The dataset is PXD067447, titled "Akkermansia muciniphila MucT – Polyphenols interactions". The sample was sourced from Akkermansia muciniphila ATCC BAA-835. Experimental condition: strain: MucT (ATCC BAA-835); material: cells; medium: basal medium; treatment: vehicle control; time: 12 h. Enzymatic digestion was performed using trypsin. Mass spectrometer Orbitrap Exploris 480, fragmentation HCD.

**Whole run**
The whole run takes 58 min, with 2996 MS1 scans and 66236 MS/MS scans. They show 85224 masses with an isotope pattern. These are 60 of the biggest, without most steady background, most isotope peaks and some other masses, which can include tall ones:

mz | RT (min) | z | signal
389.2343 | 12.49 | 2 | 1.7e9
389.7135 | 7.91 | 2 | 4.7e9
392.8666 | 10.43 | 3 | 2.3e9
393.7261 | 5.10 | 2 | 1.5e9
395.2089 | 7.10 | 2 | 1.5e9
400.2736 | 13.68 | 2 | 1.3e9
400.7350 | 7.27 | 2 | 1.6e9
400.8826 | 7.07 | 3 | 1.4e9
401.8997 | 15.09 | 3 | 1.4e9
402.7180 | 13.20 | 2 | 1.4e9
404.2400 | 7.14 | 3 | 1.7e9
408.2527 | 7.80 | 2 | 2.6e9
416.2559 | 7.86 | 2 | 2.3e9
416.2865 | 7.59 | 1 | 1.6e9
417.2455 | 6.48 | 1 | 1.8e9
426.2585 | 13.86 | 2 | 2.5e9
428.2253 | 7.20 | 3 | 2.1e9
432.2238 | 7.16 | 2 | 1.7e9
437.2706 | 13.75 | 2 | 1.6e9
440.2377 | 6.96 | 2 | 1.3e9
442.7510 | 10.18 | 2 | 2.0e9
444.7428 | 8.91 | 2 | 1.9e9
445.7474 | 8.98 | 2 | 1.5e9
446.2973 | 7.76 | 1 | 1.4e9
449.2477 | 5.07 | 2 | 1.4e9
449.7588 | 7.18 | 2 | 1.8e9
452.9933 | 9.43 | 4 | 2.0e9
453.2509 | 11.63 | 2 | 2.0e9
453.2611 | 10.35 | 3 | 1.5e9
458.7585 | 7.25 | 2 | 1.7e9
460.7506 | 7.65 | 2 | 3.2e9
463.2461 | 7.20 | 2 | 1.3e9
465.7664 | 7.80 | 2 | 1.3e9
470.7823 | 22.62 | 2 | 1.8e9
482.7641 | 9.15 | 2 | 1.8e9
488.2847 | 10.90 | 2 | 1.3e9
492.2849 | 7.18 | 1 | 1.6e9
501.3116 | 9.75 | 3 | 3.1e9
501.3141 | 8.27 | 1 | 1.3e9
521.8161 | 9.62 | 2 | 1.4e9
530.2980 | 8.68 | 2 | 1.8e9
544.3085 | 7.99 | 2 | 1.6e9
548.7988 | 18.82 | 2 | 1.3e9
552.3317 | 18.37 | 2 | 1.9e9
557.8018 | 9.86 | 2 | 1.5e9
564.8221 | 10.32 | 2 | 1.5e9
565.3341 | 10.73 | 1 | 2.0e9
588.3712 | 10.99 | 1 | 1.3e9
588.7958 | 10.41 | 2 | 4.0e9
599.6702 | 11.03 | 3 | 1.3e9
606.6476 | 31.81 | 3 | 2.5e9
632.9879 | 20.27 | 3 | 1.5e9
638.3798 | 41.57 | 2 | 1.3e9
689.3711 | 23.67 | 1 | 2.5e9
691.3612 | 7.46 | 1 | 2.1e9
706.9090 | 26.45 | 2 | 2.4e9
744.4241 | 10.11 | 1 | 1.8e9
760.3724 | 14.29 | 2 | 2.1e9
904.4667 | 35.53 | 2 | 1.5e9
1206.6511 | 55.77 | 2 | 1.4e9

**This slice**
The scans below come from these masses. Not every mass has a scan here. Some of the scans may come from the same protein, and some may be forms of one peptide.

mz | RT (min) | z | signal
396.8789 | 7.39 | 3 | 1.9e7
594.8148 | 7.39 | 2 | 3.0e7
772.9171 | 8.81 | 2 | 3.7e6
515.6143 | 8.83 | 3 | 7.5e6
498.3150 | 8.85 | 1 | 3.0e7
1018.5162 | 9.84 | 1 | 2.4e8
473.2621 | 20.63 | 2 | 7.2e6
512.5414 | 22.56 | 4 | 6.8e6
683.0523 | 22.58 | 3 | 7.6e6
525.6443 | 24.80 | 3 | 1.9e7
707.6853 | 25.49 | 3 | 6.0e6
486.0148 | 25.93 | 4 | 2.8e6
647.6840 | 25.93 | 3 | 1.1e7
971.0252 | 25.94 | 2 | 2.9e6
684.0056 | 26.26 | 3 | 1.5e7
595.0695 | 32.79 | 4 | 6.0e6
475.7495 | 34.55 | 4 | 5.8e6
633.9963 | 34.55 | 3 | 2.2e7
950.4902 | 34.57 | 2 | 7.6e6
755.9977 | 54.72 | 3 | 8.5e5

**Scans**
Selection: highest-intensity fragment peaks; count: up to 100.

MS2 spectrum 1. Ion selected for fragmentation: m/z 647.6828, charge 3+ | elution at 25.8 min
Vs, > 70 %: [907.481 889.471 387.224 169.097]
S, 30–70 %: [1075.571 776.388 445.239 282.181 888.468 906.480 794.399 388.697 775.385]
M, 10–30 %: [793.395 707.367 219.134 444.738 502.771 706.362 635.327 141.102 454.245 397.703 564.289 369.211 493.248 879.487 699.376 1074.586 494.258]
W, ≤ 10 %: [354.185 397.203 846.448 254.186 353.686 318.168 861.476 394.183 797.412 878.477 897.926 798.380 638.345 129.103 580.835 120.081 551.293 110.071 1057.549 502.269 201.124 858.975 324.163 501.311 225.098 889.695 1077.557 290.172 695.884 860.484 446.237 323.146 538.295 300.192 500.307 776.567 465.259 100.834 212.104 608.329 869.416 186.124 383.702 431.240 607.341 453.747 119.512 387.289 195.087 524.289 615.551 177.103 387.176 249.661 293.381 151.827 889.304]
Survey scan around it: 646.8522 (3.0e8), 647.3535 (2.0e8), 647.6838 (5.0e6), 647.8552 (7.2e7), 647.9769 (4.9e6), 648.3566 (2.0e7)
Leading candidate: SHVQVPYGKVFPIANER - probable
Identified fragments: b(7)-H2O (793.40), y(6) (699.38), b(7)-H2O^2+ (397.20), y(7) (846.45), y(11)-H2O^2+ (638.35), imm. F (120.08), b(5) (551.29), imm. H (110.07), y(15)^2+ (858.98), b(3) (324.16), b(2) (225.10), y(12)^2+ (695.88)
Apparently also in the isolation window: HGQAVAAASLPALS (2+), giving b(2) (195.09), y(2) (219.13), y(3) (290.17), b(3) (323.15), y(4) (387.22), b(4) (394.18), b(5) (493.25), y(5) (500.31), b(6) (564.29), b(7) (635.33), b(8) (706.36), b(10) (906.48)

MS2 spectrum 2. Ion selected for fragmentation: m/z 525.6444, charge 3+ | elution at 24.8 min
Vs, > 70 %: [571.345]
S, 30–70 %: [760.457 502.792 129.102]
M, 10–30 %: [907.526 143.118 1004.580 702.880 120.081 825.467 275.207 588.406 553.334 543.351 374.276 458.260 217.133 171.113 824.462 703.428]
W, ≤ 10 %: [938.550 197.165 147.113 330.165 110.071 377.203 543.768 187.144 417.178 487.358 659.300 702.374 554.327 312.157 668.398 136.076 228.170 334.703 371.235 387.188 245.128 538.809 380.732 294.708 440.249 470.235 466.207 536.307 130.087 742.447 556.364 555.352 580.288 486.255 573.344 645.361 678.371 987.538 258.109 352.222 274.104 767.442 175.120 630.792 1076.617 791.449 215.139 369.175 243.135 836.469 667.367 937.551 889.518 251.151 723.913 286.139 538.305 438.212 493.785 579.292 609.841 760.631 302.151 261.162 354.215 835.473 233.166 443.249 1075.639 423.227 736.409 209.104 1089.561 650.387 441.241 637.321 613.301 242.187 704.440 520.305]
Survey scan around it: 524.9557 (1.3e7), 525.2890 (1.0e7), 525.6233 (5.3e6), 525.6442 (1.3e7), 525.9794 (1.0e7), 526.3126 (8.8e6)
Leading candidate: KIESLPFGDTIVKK - secure
Identified fragments: b(5) (571.35), y(7) (760.46), y(9)^2+ (502.79), y(1)-H2O (129.10), y(8) (907.53), y(9) (1004.58), imm. F (120.08), y(2) (275.21), y(5) (588.41), b(5)-H2O (553.33), a(5) (543.35), y(3) (374.28), b(4) (458.26), internal PF-CO (217.13), y(6) (703.43), y(1) (147.11), internal IES (330.17), internal TI-CO (187.14), internal PFGD (417.18), y(4) (487.36), internal IES-H2O (312.16), b(6) (668.40), internal VK (228.17), b(6)^2+ (334.70), internal GDTI (387.19), internal PF (245.13), y(7)^2+ (380.73), y(5)^2+ (294.71), b(4)-H2O (440.25), y(1)-NH3 (130.09), y(7)-H2O (742.45), y(6)^2+ (352.22), internal GDT (274.10), internal TI (215.14), internal IE (243.14), y(12)^2+ (667.37), y(8)-H2O (889.52), y(13)^2+ (723.91), y(9)-H2O^2+ (493.79), internal PFG (302.15), internal IESL (443.25), b(6)-H2O (650.39), b(2) (242.19)
Apparently also in the isolation window: AVDAAAHLGPDALPVR (3+), giving b(2) (171.11), y(1) (175.12), b(3) (286.14), y(7) (767.44), y(8) (824.46), y(9) (937.55)

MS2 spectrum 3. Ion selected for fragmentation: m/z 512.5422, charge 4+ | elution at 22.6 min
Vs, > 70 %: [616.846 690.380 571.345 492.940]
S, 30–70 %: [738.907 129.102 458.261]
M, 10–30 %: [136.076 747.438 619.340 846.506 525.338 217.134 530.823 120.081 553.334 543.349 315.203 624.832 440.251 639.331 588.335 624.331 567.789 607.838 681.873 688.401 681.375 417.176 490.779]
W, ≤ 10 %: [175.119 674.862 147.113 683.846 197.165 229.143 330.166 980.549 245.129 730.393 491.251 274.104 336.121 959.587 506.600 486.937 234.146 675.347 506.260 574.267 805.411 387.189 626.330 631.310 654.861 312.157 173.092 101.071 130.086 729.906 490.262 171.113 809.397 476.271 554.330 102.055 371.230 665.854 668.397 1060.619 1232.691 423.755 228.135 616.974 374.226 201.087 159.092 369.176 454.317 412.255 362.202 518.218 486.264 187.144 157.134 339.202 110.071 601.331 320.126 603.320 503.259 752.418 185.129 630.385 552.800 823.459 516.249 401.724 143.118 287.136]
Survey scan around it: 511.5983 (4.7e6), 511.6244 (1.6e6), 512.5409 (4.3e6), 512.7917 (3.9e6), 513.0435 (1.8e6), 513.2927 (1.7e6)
Against scan 2, the neutral mass is about 472.23 Da heavier. Recurring here: scan 2's b(4), b(5), b(6) and y(1). Shifted by that mass, divided by the ion's charge: scan 2's y(2) to 747.44 (y(6) here), y(3) to 846.51 (y(7) here), y(4) to 959.59 (y(8) here), y(5)^2+ to 530.82 (y(9)^2+ here), y(6)^2+ to 588.34 (y(10)^2+ here).
Leading candidate: KIESLPFGDTIVKKEQSK - secure
Identified fragments: y(11)^2+ (616.85), y(12)^2+ (690.38), b(5) (571.35), y(13)^3+ (492.94), y(13)^2+ (738.91), y(1)-H2O (129.10), b(4) (458.26), y(6) (747.44), y(5) (619.34), y(7) (846.51), internal PF-CO (217.13), y(9)^2+ (530.82), imm. F (120.08), b(5)-H2O (553.33), a(5) (543.35), b(4)-H2O (440.25), y(10)^2+ (588.34), y(11)-H2O^2+ (607.84), y(12)-NH3^2+ (681.87), y(12)-H2O^2+ (681.38), internal PFGD (417.18), y(1) (147.11), internal IES (330.17), internal PF (245.13), y(13)-NH3^2+ (730.39), y(4) (491.25), internal GDT (274.10), y(8) (959.59), y(2) (234.15), internal GDTI (387.19), internal PFGDTI (631.31), internal IES-H2O (312.16), y(3)-NH3^2+ (173.09), imm. Q (101.07), y(1)-NH3 (130.09), y(13)-H2O^2+ (729.91), imm. E (102.06), b(3) (371.23), b(6) (668.40), y(11) (1232.69), y(7)^2+ (423.76), y(6)^2+ (374.23), y(3) (362.20), b(11)^2+ (601.33), internal FGD (320.13)

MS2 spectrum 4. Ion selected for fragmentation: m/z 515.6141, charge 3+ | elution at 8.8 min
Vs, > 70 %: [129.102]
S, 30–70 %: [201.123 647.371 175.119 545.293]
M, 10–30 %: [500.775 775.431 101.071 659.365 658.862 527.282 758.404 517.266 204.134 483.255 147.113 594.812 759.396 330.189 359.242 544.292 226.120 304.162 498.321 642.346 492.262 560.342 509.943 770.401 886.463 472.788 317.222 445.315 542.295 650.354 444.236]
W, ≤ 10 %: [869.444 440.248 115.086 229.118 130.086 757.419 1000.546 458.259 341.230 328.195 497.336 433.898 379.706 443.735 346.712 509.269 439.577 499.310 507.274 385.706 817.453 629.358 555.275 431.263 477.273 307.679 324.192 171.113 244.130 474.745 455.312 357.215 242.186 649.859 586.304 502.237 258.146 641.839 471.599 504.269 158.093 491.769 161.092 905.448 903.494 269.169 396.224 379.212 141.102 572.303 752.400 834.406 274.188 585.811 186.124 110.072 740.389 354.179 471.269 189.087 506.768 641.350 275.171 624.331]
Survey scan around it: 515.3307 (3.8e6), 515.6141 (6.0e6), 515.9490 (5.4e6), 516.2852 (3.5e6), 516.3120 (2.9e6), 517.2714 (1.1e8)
Leading candidate: DLKTSPQQSDKIGK - secure
Identified fragments: y(1)-H2O (129.10), a(2) (201.12), y(6) (647.37), b(5) (545.29), y(9)^2+ (500.78), y(7) (775.43), imm. Q (101.07), y(12)^2+ M+1 (659.37), y(12)^2+ (658.86), b(5)-H2O (527.28), y(7)-NH3 (758.40), y(2) (204.13), y(1) (147.11), y(11)^2+ (594.81), y(10)^2+ (544.29), internal PQ (226.12), b(6) (642.35), y(9)-NH3^2+ (492.26), y(5) (560.34), parent-NH3^3+ (509.94), b(7) (770.40), y(8)-NH3 (886.46), y(3) (317.22), y(4) (445.32), y(12)-NH3^2+ (650.35), b(4)-H2O (440.25), b(2) (229.12), y(1)-NH3 (130.09), y(7)-H2O (757.42), y(9) (1000.55), b(4) (458.26), y(7)-NH3^2+ (379.71), y(8)-NH3^2+ (443.74), y(12)^3+ (439.58), b(7)^2+ (385.71), y(6)-H2O (629.36), y(13)^3+ (477.27), y(6)^2+ (324.19), internal IG (171.11), internal DK (244.13), b(3) (357.22), internal LK (242.19), y(12)-H2O^2+ (649.86), y(11)-NH3^2+ (586.30), y(9)-H2O^2+ (491.77), internal TS-CO (161.09), y(8) (903.49), y(7)-H2O^2+ (379.21), b(7)-H2O (752.40), y(11)-H2O^2+ (585.81), y(2)-H2O (186.12), internal PQQ (354.18), internal TS (189.09), b(6)-H2O (624.33)

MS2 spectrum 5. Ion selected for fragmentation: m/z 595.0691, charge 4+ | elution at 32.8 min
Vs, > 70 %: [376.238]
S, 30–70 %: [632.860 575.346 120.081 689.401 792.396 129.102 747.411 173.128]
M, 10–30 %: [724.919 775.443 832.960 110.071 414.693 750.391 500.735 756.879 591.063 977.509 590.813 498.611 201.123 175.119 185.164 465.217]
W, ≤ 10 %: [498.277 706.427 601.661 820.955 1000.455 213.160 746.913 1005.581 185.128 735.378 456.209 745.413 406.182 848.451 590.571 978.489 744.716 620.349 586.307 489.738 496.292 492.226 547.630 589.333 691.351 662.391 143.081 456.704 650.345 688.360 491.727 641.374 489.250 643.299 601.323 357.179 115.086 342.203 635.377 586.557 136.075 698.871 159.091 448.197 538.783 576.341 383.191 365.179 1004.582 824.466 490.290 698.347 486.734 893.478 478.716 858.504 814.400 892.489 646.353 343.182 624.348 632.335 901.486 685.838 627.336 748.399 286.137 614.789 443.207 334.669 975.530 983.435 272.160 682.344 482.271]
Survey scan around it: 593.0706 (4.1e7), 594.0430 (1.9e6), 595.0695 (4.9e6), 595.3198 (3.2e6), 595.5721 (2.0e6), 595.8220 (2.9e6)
Leading candidate: KWNFHDTAIDGILDVRHAIR - secure
Identified fragments: y(6)^2+ (376.24), y(11)^2+ (632.86), y(10)^2+ (575.35), imm. F (120.08), y(12)^2+ (689.40), y(13)^2+ (724.92), y(14)^2+ (775.44), y(15)^2+ (832.96), imm. H (110.07), b(6)^2+ (414.69), y(19)^3+ (750.39), b(8)^2+ (500.74), parent-NH3^4+ M+1 (591.06), parent-NH3^4+ (590.81), y(1) (175.12), b(7)^2+ (465.22), y(16)^3+ M+1 (601.66), b(8) (1000.46), internal AI (185.13), b(7)-H2O^2+ (456.21), b(6)-NH3^2+ (406.18), parent-H2O^4+ (590.57), y(4) (496.29), b(8)-NH3^2+ (492.23), b(7)-NH3^2+ (456.70), y(17)^3+ (650.35), y(18)^3+ (688.36), b(8)-H2O^2+ (491.73), b(11)^2+ (643.30), y(16)^3+ (601.32), b(5)^2+ (357.18), internal ILD (342.20), y(5)-NH3 (635.38), imm. W (159.09), internal WNF (448.20), y(8)^2+ (490.29), y(16)-H2O^2+ (892.49), y(11)-NH3^2+ (624.35), y(16)^2+ (901.49), internal IDG (286.14), b(10)^2+ (614.79), b(8)-NH3 (983.44)

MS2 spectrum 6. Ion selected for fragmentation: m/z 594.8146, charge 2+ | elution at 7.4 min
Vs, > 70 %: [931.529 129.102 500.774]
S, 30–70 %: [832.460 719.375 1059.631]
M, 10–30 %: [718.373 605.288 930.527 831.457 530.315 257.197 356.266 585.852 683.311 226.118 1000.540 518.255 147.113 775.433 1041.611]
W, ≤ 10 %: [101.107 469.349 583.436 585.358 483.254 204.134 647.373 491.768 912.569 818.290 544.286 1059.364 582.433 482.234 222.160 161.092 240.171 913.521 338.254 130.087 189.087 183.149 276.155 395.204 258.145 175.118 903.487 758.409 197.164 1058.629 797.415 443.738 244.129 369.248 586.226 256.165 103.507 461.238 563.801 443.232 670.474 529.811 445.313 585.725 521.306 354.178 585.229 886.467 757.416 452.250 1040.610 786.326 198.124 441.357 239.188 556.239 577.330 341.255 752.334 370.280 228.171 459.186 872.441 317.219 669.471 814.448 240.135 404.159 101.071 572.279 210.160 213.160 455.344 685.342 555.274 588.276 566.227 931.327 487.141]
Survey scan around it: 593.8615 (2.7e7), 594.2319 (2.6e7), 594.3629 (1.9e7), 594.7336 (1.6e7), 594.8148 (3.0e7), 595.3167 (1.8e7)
Relative to scan 4, the neutral mass is about 356.21 Da lighter. Shared peaks include that scan's y(3), y(4), y(6), y(7), y(8), y(9), y(9)^2+ and y(10)^2+. Moved by the same mass: scan 4's b(5) to 189.09 (b(2) here).
Leading candidate: TSPQQSDKIGK - secure
Identified fragments: y(1)-H2O (129.10), y(9)^2+ (500.77), y(9) (1000.54), y(1) (147.11), y(7) (775.43), imm. K (101.11), y(2) (204.13), y(6) (647.37), y(9)-H2O^2+ (491.77), y(10)^2+ (544.29), a(2) (161.09), y(1)-NH3 (130.09), b(2) (189.09), a(3) (258.15), y(8) (903.49), y(7)-NH3 (758.41), y(8)-NH3^2+ (443.74), y(4) (445.31), y(8)-NH3 (886.47), y(7)-H2O (757.42), y(8)^2+ (452.25), y(3) (317.22), imm. Q (101.07)
Apparently also in the isolation window: KKVILSGGQEK (2+), giving b(2) (257.20), y(2) (276.16), b(3) (356.27), y(4) (461.24), b(4) (469.35), y(5) (518.26), b(5) (582.43), y(6) (605.29), y(7) (718.37), y(8) (831.46), y(9) (930.53), b(10) (1040.61)

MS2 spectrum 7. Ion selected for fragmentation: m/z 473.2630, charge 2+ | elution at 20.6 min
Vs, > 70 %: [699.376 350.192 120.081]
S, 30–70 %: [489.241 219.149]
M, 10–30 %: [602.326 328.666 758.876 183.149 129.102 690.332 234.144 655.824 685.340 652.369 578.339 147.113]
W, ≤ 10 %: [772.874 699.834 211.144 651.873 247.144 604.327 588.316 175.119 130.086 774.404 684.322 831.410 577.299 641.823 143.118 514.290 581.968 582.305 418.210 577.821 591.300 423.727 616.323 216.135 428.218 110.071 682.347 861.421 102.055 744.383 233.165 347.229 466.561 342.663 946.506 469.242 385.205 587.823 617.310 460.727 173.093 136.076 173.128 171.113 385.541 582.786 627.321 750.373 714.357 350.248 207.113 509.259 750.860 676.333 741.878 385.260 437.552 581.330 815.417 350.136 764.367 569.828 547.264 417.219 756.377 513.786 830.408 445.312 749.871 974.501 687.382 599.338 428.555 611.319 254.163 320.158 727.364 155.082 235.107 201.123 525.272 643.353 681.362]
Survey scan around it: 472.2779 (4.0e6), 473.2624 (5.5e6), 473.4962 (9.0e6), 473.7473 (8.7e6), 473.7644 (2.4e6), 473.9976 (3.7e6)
Leading candidate: VFPIANER - secure
Identified fragments: y(6) (699.38), y(6)^2+ (350.19), imm. F (120.08), y(4) (489.24), a(2) (219.15), y(5) (602.33), internal PI-CO (183.15), internal PI (211.14), b(2) (247.14), y(1) (175.12), y(7)^2+ (423.73), y(6)-NH3 (682.35), imm. E (102.06), y(6)-H2O (681.36)

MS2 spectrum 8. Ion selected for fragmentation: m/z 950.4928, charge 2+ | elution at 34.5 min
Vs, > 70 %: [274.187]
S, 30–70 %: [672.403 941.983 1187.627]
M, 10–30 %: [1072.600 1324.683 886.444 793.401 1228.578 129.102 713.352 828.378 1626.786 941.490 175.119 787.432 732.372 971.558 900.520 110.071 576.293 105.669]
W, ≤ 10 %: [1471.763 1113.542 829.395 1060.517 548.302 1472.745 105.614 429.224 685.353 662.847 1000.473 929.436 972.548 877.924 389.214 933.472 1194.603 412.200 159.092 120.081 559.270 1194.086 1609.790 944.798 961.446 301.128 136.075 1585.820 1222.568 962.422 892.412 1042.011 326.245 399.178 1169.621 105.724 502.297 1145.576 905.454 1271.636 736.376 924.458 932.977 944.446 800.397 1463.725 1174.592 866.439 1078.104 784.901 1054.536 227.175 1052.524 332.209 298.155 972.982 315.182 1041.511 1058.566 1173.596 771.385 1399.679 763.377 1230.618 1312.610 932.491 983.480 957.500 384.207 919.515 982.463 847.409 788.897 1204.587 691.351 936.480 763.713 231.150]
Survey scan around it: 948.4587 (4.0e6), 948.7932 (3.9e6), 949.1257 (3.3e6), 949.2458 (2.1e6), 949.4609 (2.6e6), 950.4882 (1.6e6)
Relative to scan 5, this peptide measures about 477.28 Da lighter. The peaks in common include scan 5's b(8) and y(1). Moved by the same mass, divided by the ion's charge: scan 5's y(16)^2+ to 662.85 (y(12)^2+ here).
Leading candidate: KWNFHDTAIDGILDVR - secure
Identified fragments: y(2) (274.19), y(6) (672.40), parent-NH3^2+ (941.98), y(11) (1187.63), y(10) (1072.60), y(12) (1324.68), y(15)^2+ (886.44), y(14)^2+ (793.40), b(10) (1228.58), b(5) (713.35), b(6) (828.38), b(14) (1626.79), parent-H2O^2+ (941.49), y(1) (175.12), y(7) (787.43), y(9) (971.56), y(8) (900.52), imm. H (110.07), b(4) (576.29), y(13) (1471.76), b(9) (1113.54), a(4) (548.30), b(3) (429.22), a(5) (685.35), y(12)^2+ (662.85), b(8) (1000.47), b(7) (929.44), y(15)-NH3^2+ (877.92), y(3) (389.21), b(3)-NH3 (412.20), imm. W (159.09), imm. F (120.08), b(4)-NH3 (559.27), internal WN (301.13), internal NFH (399.18), y(11)-H2O (1169.62), y(4) (502.30), y(13)^2+ (736.38), internal IL (227.18), b(2)-NH3 (298.16), b(2) (315.18), b(8)-H2O (982.46)

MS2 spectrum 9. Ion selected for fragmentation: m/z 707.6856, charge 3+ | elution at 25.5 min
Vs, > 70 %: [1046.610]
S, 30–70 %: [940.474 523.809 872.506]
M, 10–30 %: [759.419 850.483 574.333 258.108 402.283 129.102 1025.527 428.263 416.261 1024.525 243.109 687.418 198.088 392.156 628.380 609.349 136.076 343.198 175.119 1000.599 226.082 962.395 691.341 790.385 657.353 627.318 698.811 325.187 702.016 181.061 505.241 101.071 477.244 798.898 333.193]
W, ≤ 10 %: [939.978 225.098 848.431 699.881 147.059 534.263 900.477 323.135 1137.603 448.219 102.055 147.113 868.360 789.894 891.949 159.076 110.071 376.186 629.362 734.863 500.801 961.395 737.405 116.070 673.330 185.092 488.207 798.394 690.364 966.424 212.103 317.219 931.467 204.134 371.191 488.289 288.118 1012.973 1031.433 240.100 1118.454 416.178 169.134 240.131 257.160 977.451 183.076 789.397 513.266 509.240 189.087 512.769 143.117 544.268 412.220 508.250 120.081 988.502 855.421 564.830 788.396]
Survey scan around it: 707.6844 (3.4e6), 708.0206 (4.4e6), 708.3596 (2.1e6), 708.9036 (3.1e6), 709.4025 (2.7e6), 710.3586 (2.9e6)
Leading candidate: QNPSVQNSEIC[+71.0371]YLGDVRK - probable
Identified fragments: y(7) (850.48), y(5) (574.33), y(3) (402.28), y(1)-H2O (129.10), y(8) M+1 (1025.53), y(8) (1024.53), b(2) (243.11), y(6) (687.42), imm. Y (136.08), b(2)-NH3 (226.08), parent-NH3^3+ (702.02), a(1) (101.07), y(13)^2+ M+1 (798.90), y(16)^2+ (939.98), b(2)-H2O (225.10), b(3)-NH3 (323.14), y(9) (1137.60), imm. E (102.06), y(1) (147.11), y(13)-NH3^2+ (789.89), y(13)^2+ (798.39), b(9)-H2O (966.42), y(16)-NH3^2+ (931.47), y(13)-H2O^2+ (789.40), y(8)^2+ M+1 (513.27), b(5)-NH3 (509.24), y(8)^2+ (512.77), internal PSVQ (412.22), b(5)-H2O (508.25)

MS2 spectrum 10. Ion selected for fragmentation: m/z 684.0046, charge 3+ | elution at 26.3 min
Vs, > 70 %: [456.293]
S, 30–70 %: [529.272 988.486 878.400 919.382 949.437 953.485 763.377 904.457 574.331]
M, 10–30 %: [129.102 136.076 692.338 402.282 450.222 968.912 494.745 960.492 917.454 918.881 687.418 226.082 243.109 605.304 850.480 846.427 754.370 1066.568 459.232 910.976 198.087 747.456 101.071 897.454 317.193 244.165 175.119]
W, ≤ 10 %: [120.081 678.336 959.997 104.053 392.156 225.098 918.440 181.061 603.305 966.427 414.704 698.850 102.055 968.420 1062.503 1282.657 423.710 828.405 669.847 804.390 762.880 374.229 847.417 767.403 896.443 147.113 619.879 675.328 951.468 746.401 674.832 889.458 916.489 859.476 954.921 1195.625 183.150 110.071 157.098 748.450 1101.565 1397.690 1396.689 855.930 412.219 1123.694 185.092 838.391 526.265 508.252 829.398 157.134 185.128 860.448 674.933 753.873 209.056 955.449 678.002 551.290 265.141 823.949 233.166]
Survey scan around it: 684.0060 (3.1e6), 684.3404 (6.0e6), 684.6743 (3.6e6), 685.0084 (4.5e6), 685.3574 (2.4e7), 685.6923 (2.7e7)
Against scan 9, this peptide measures about 71.04 Da lighter. Recurring here: that scan's b(2), y(1), y(3), y(5), y(6) and y(7). Moved by the same mass, divided by the ion's charge: scan 9's y(8) to 953.49, y(9) to 1066.57, y(13)^2+ to 762.88, y(16)^2+ to 904.46.
Leading candidate: QNPSVQNSEICYLGDVRK - secure
Identified fragments: y(8) (953.49), y(16)^2+ (904.46), y(5) (574.33), y(1)-H2O (129.10), imm. Y (136.08), y(3) (402.28), y(6) (687.42), b(2)-NH3 (226.08), b(2) (243.11), y(7) (850.48), y(13)-NH3^2+ (754.37), y(9) (1066.57), a(1) (101.07), parent-NH3^3+ (678.34), b(2)-H2O (225.10), y(16)^3+ (603.31), b(9)-H2O (966.43), y(12)^2+ (698.85), imm. E (102.06), y(11) (1282.66), y(13)^2+ (762.88), y(15)-NH3^2+ (847.42), y(1) (147.11), y(10) (1195.63), y(12) M+1 (1397.69), y(12) (1396.69), y(15)^2+ (855.93), internal PSVQ (412.22), b(5) (526.27), b(5)-H2O (508.25), y(13)-H2O^2+ (753.87), parent-H2O^3+ (678.00)
Apparently also in the isolation window: LRDGYPGSAALADAYPDAAR (3+), giving y(1) (175.12), y(3) (317.19), y(5) (529.27), b(5) (605.30), y(6) (692.34), y(7) (763.38), y(8) (878.40), b(9) (917.45), y(9) (949.44), b(10) (988.49), b(11) (1101.57)

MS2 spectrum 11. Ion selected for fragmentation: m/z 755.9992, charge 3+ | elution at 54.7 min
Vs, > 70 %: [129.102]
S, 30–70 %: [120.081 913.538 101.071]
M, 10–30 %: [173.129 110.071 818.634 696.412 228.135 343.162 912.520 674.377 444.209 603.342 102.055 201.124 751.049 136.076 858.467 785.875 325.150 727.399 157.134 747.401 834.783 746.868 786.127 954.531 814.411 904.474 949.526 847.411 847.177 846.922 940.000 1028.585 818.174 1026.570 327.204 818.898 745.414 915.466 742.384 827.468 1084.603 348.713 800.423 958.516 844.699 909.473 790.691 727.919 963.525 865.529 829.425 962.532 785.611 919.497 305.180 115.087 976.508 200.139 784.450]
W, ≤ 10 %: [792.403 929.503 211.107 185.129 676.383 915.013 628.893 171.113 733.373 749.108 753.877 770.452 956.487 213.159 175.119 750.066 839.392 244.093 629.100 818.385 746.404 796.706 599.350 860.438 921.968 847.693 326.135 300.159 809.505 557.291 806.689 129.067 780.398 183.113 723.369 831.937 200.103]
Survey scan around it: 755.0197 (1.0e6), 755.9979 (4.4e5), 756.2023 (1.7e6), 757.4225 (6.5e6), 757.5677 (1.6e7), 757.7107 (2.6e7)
Leading candidate: unknown

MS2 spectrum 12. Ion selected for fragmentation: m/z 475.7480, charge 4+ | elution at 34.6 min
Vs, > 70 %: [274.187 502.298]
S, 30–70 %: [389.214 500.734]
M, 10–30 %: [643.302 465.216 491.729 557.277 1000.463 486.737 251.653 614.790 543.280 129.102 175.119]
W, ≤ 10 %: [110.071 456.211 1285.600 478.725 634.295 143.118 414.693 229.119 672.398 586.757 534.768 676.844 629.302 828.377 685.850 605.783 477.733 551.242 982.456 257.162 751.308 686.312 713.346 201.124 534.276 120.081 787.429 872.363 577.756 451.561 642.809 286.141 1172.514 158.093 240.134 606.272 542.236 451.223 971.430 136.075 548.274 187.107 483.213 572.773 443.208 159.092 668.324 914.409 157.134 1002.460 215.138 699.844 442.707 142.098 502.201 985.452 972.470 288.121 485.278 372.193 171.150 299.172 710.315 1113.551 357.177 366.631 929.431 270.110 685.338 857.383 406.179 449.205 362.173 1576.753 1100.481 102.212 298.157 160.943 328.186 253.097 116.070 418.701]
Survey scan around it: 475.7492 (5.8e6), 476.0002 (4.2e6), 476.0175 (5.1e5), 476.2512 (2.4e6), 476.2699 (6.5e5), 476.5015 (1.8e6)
The same neutral mass as scan 8, at another charge and at about the same time. Recurring here: that scan's b(8), b(9), y(1), y(2), y(3), y(4), y(6) and y(7).
Leading candidate: KWNFHDTAIDGILDVR - secure
Identified fragments: y(2) (274.19), y(4) (502.30), y(3) (389.21), b(8)^2+ (500.73), b(11)^2+ (643.30), b(7)^2+ (465.22), b(8)-H2O^2+ (491.73), b(9)^2+ (557.28), b(8) (1000.46), y(4)^2+ (251.65), b(10)^2+ (614.79), y(1) (175.12), imm. H (110.07), b(7)-H2O^2+ (456.21), b(11) (1285.60), b(11)-H2O^2+ (634.30), b(6)^2+ (414.69), internal ID (229.12), y(6) (672.40), b(6) (828.38), b(10)-H2O^2+ (605.78), b(8)-H2O (982.46), y(2)-NH3 (257.16), b(5) (713.35), internal ID-CO (201.12), imm. F (120.08), y(7) (787.43), internal IDG (286.14), b(2)^2+ (158.09), b(10)-NH3^2+ (606.27), b(9)-H2O^2+ (548.27), imm. W (159.09), b(12)^2+ (699.84), a(8) (972.47), internal DTA (288.12), b(9) (1113.55), b(5)^2+ (357.18), b(7) (929.43), internal DTA-H2O (270.11), b(6)-NH3^2+ (406.18), b(2)-NH3 (298.16), internal LDV (328.19)

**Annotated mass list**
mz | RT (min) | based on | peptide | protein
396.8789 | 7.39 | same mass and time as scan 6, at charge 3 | TSPQQSDKIGK | site-specific DNA-methyltransferase (cytosine-N(4)-specific) (B2UMV9)
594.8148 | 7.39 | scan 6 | TSPQQSDKIGK | site-specific DNA-methyltransferase (cytosine-N(4)-specific) (B2UMV9)
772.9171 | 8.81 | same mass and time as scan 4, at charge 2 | DLKTSPQQSDKIGK | site-specific DNA-methyltransferase (cytosine-N(4)-specific) (B2UMV9)
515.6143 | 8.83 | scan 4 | DLKTSPQQSDKIGK | site-specific DNA-methyltransferase (cytosine-N(4)-specific) (B2UMV9)
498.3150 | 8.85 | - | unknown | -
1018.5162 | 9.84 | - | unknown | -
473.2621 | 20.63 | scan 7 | VFPIANER | site-specific DNA-methyltransferase (cytosine-N(4)-specific) (B2UMV9)
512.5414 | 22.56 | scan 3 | KIESLPFGDTIVKKEQSK | site-specific DNA-methyltransferase (cytosine-N(4)-specific) (B2UMV9)
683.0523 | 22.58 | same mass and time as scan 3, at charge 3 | KIESLPFGDTIVKKEQSK | site-specific DNA-methyltransferase (cytosine-N(4)-specific) (B2UMV9)
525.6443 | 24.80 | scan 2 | KIESLPFGDTIVKK | site-specific DNA-methyltransferase (cytosine-N(4)-specific) (B2UMV9)
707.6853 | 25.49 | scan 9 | QNPSVQNSEIC[+71.0371]YLGDVRK | site-specific DNA-methyltransferase (cytosine-N(4)-specific) (B2UMV9)
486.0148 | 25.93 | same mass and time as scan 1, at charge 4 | SHVQVPYGKVFPIANER | site-specific DNA-methyltransferase (cytosine-N(4)-specific) (B2UMV9)
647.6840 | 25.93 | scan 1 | SHVQVPYGKVFPIANER | site-specific DNA-methyltransferase (cytosine-N(4)-specific) (B2UMV9)
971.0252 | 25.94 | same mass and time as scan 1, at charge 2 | SHVQVPYGKVFPIANER | site-specific DNA-methyltransferase (cytosine-N(4)-specific) (B2UMV9)
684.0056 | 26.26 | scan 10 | QNPSVQNSEICYLGDVRK | site-specific DNA-methyltransferase (cytosine-N(4)-specific) (B2UMV9)
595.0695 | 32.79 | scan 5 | KWNFHDTAIDGILDVRHAIR | site-specific DNA-methyltransferase (cytosine-N(4)-specific) (B2UMV9)
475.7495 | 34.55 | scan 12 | KWNFHDTAIDGILDVR | site-specific DNA-methyltransferase (cytosine-N(4)-specific) (B2UMV9)
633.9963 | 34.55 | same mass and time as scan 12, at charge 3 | KWNFHDTAIDGILDVR | site-specific DNA-methyltransferase (cytosine-N(4)-specific) (B2UMV9)
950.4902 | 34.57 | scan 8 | KWNFHDTAIDGILDVR | site-specific DNA-methyltransferase (cytosine-N(4)-specific) (B2UMV9)
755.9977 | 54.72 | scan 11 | unknown | -

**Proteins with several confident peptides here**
- Scans 1, 2, 3, 4, 5, 6, 7, 8, 9, 10 and 12: 9 peptides of site-specific DNA-methyltransferase (cytosine-N(4)-specific) (Amuc_0325, B2UMV9). These scans cover residues 124-161, 232-249, 304-320 and 407-420 of its 431 residues.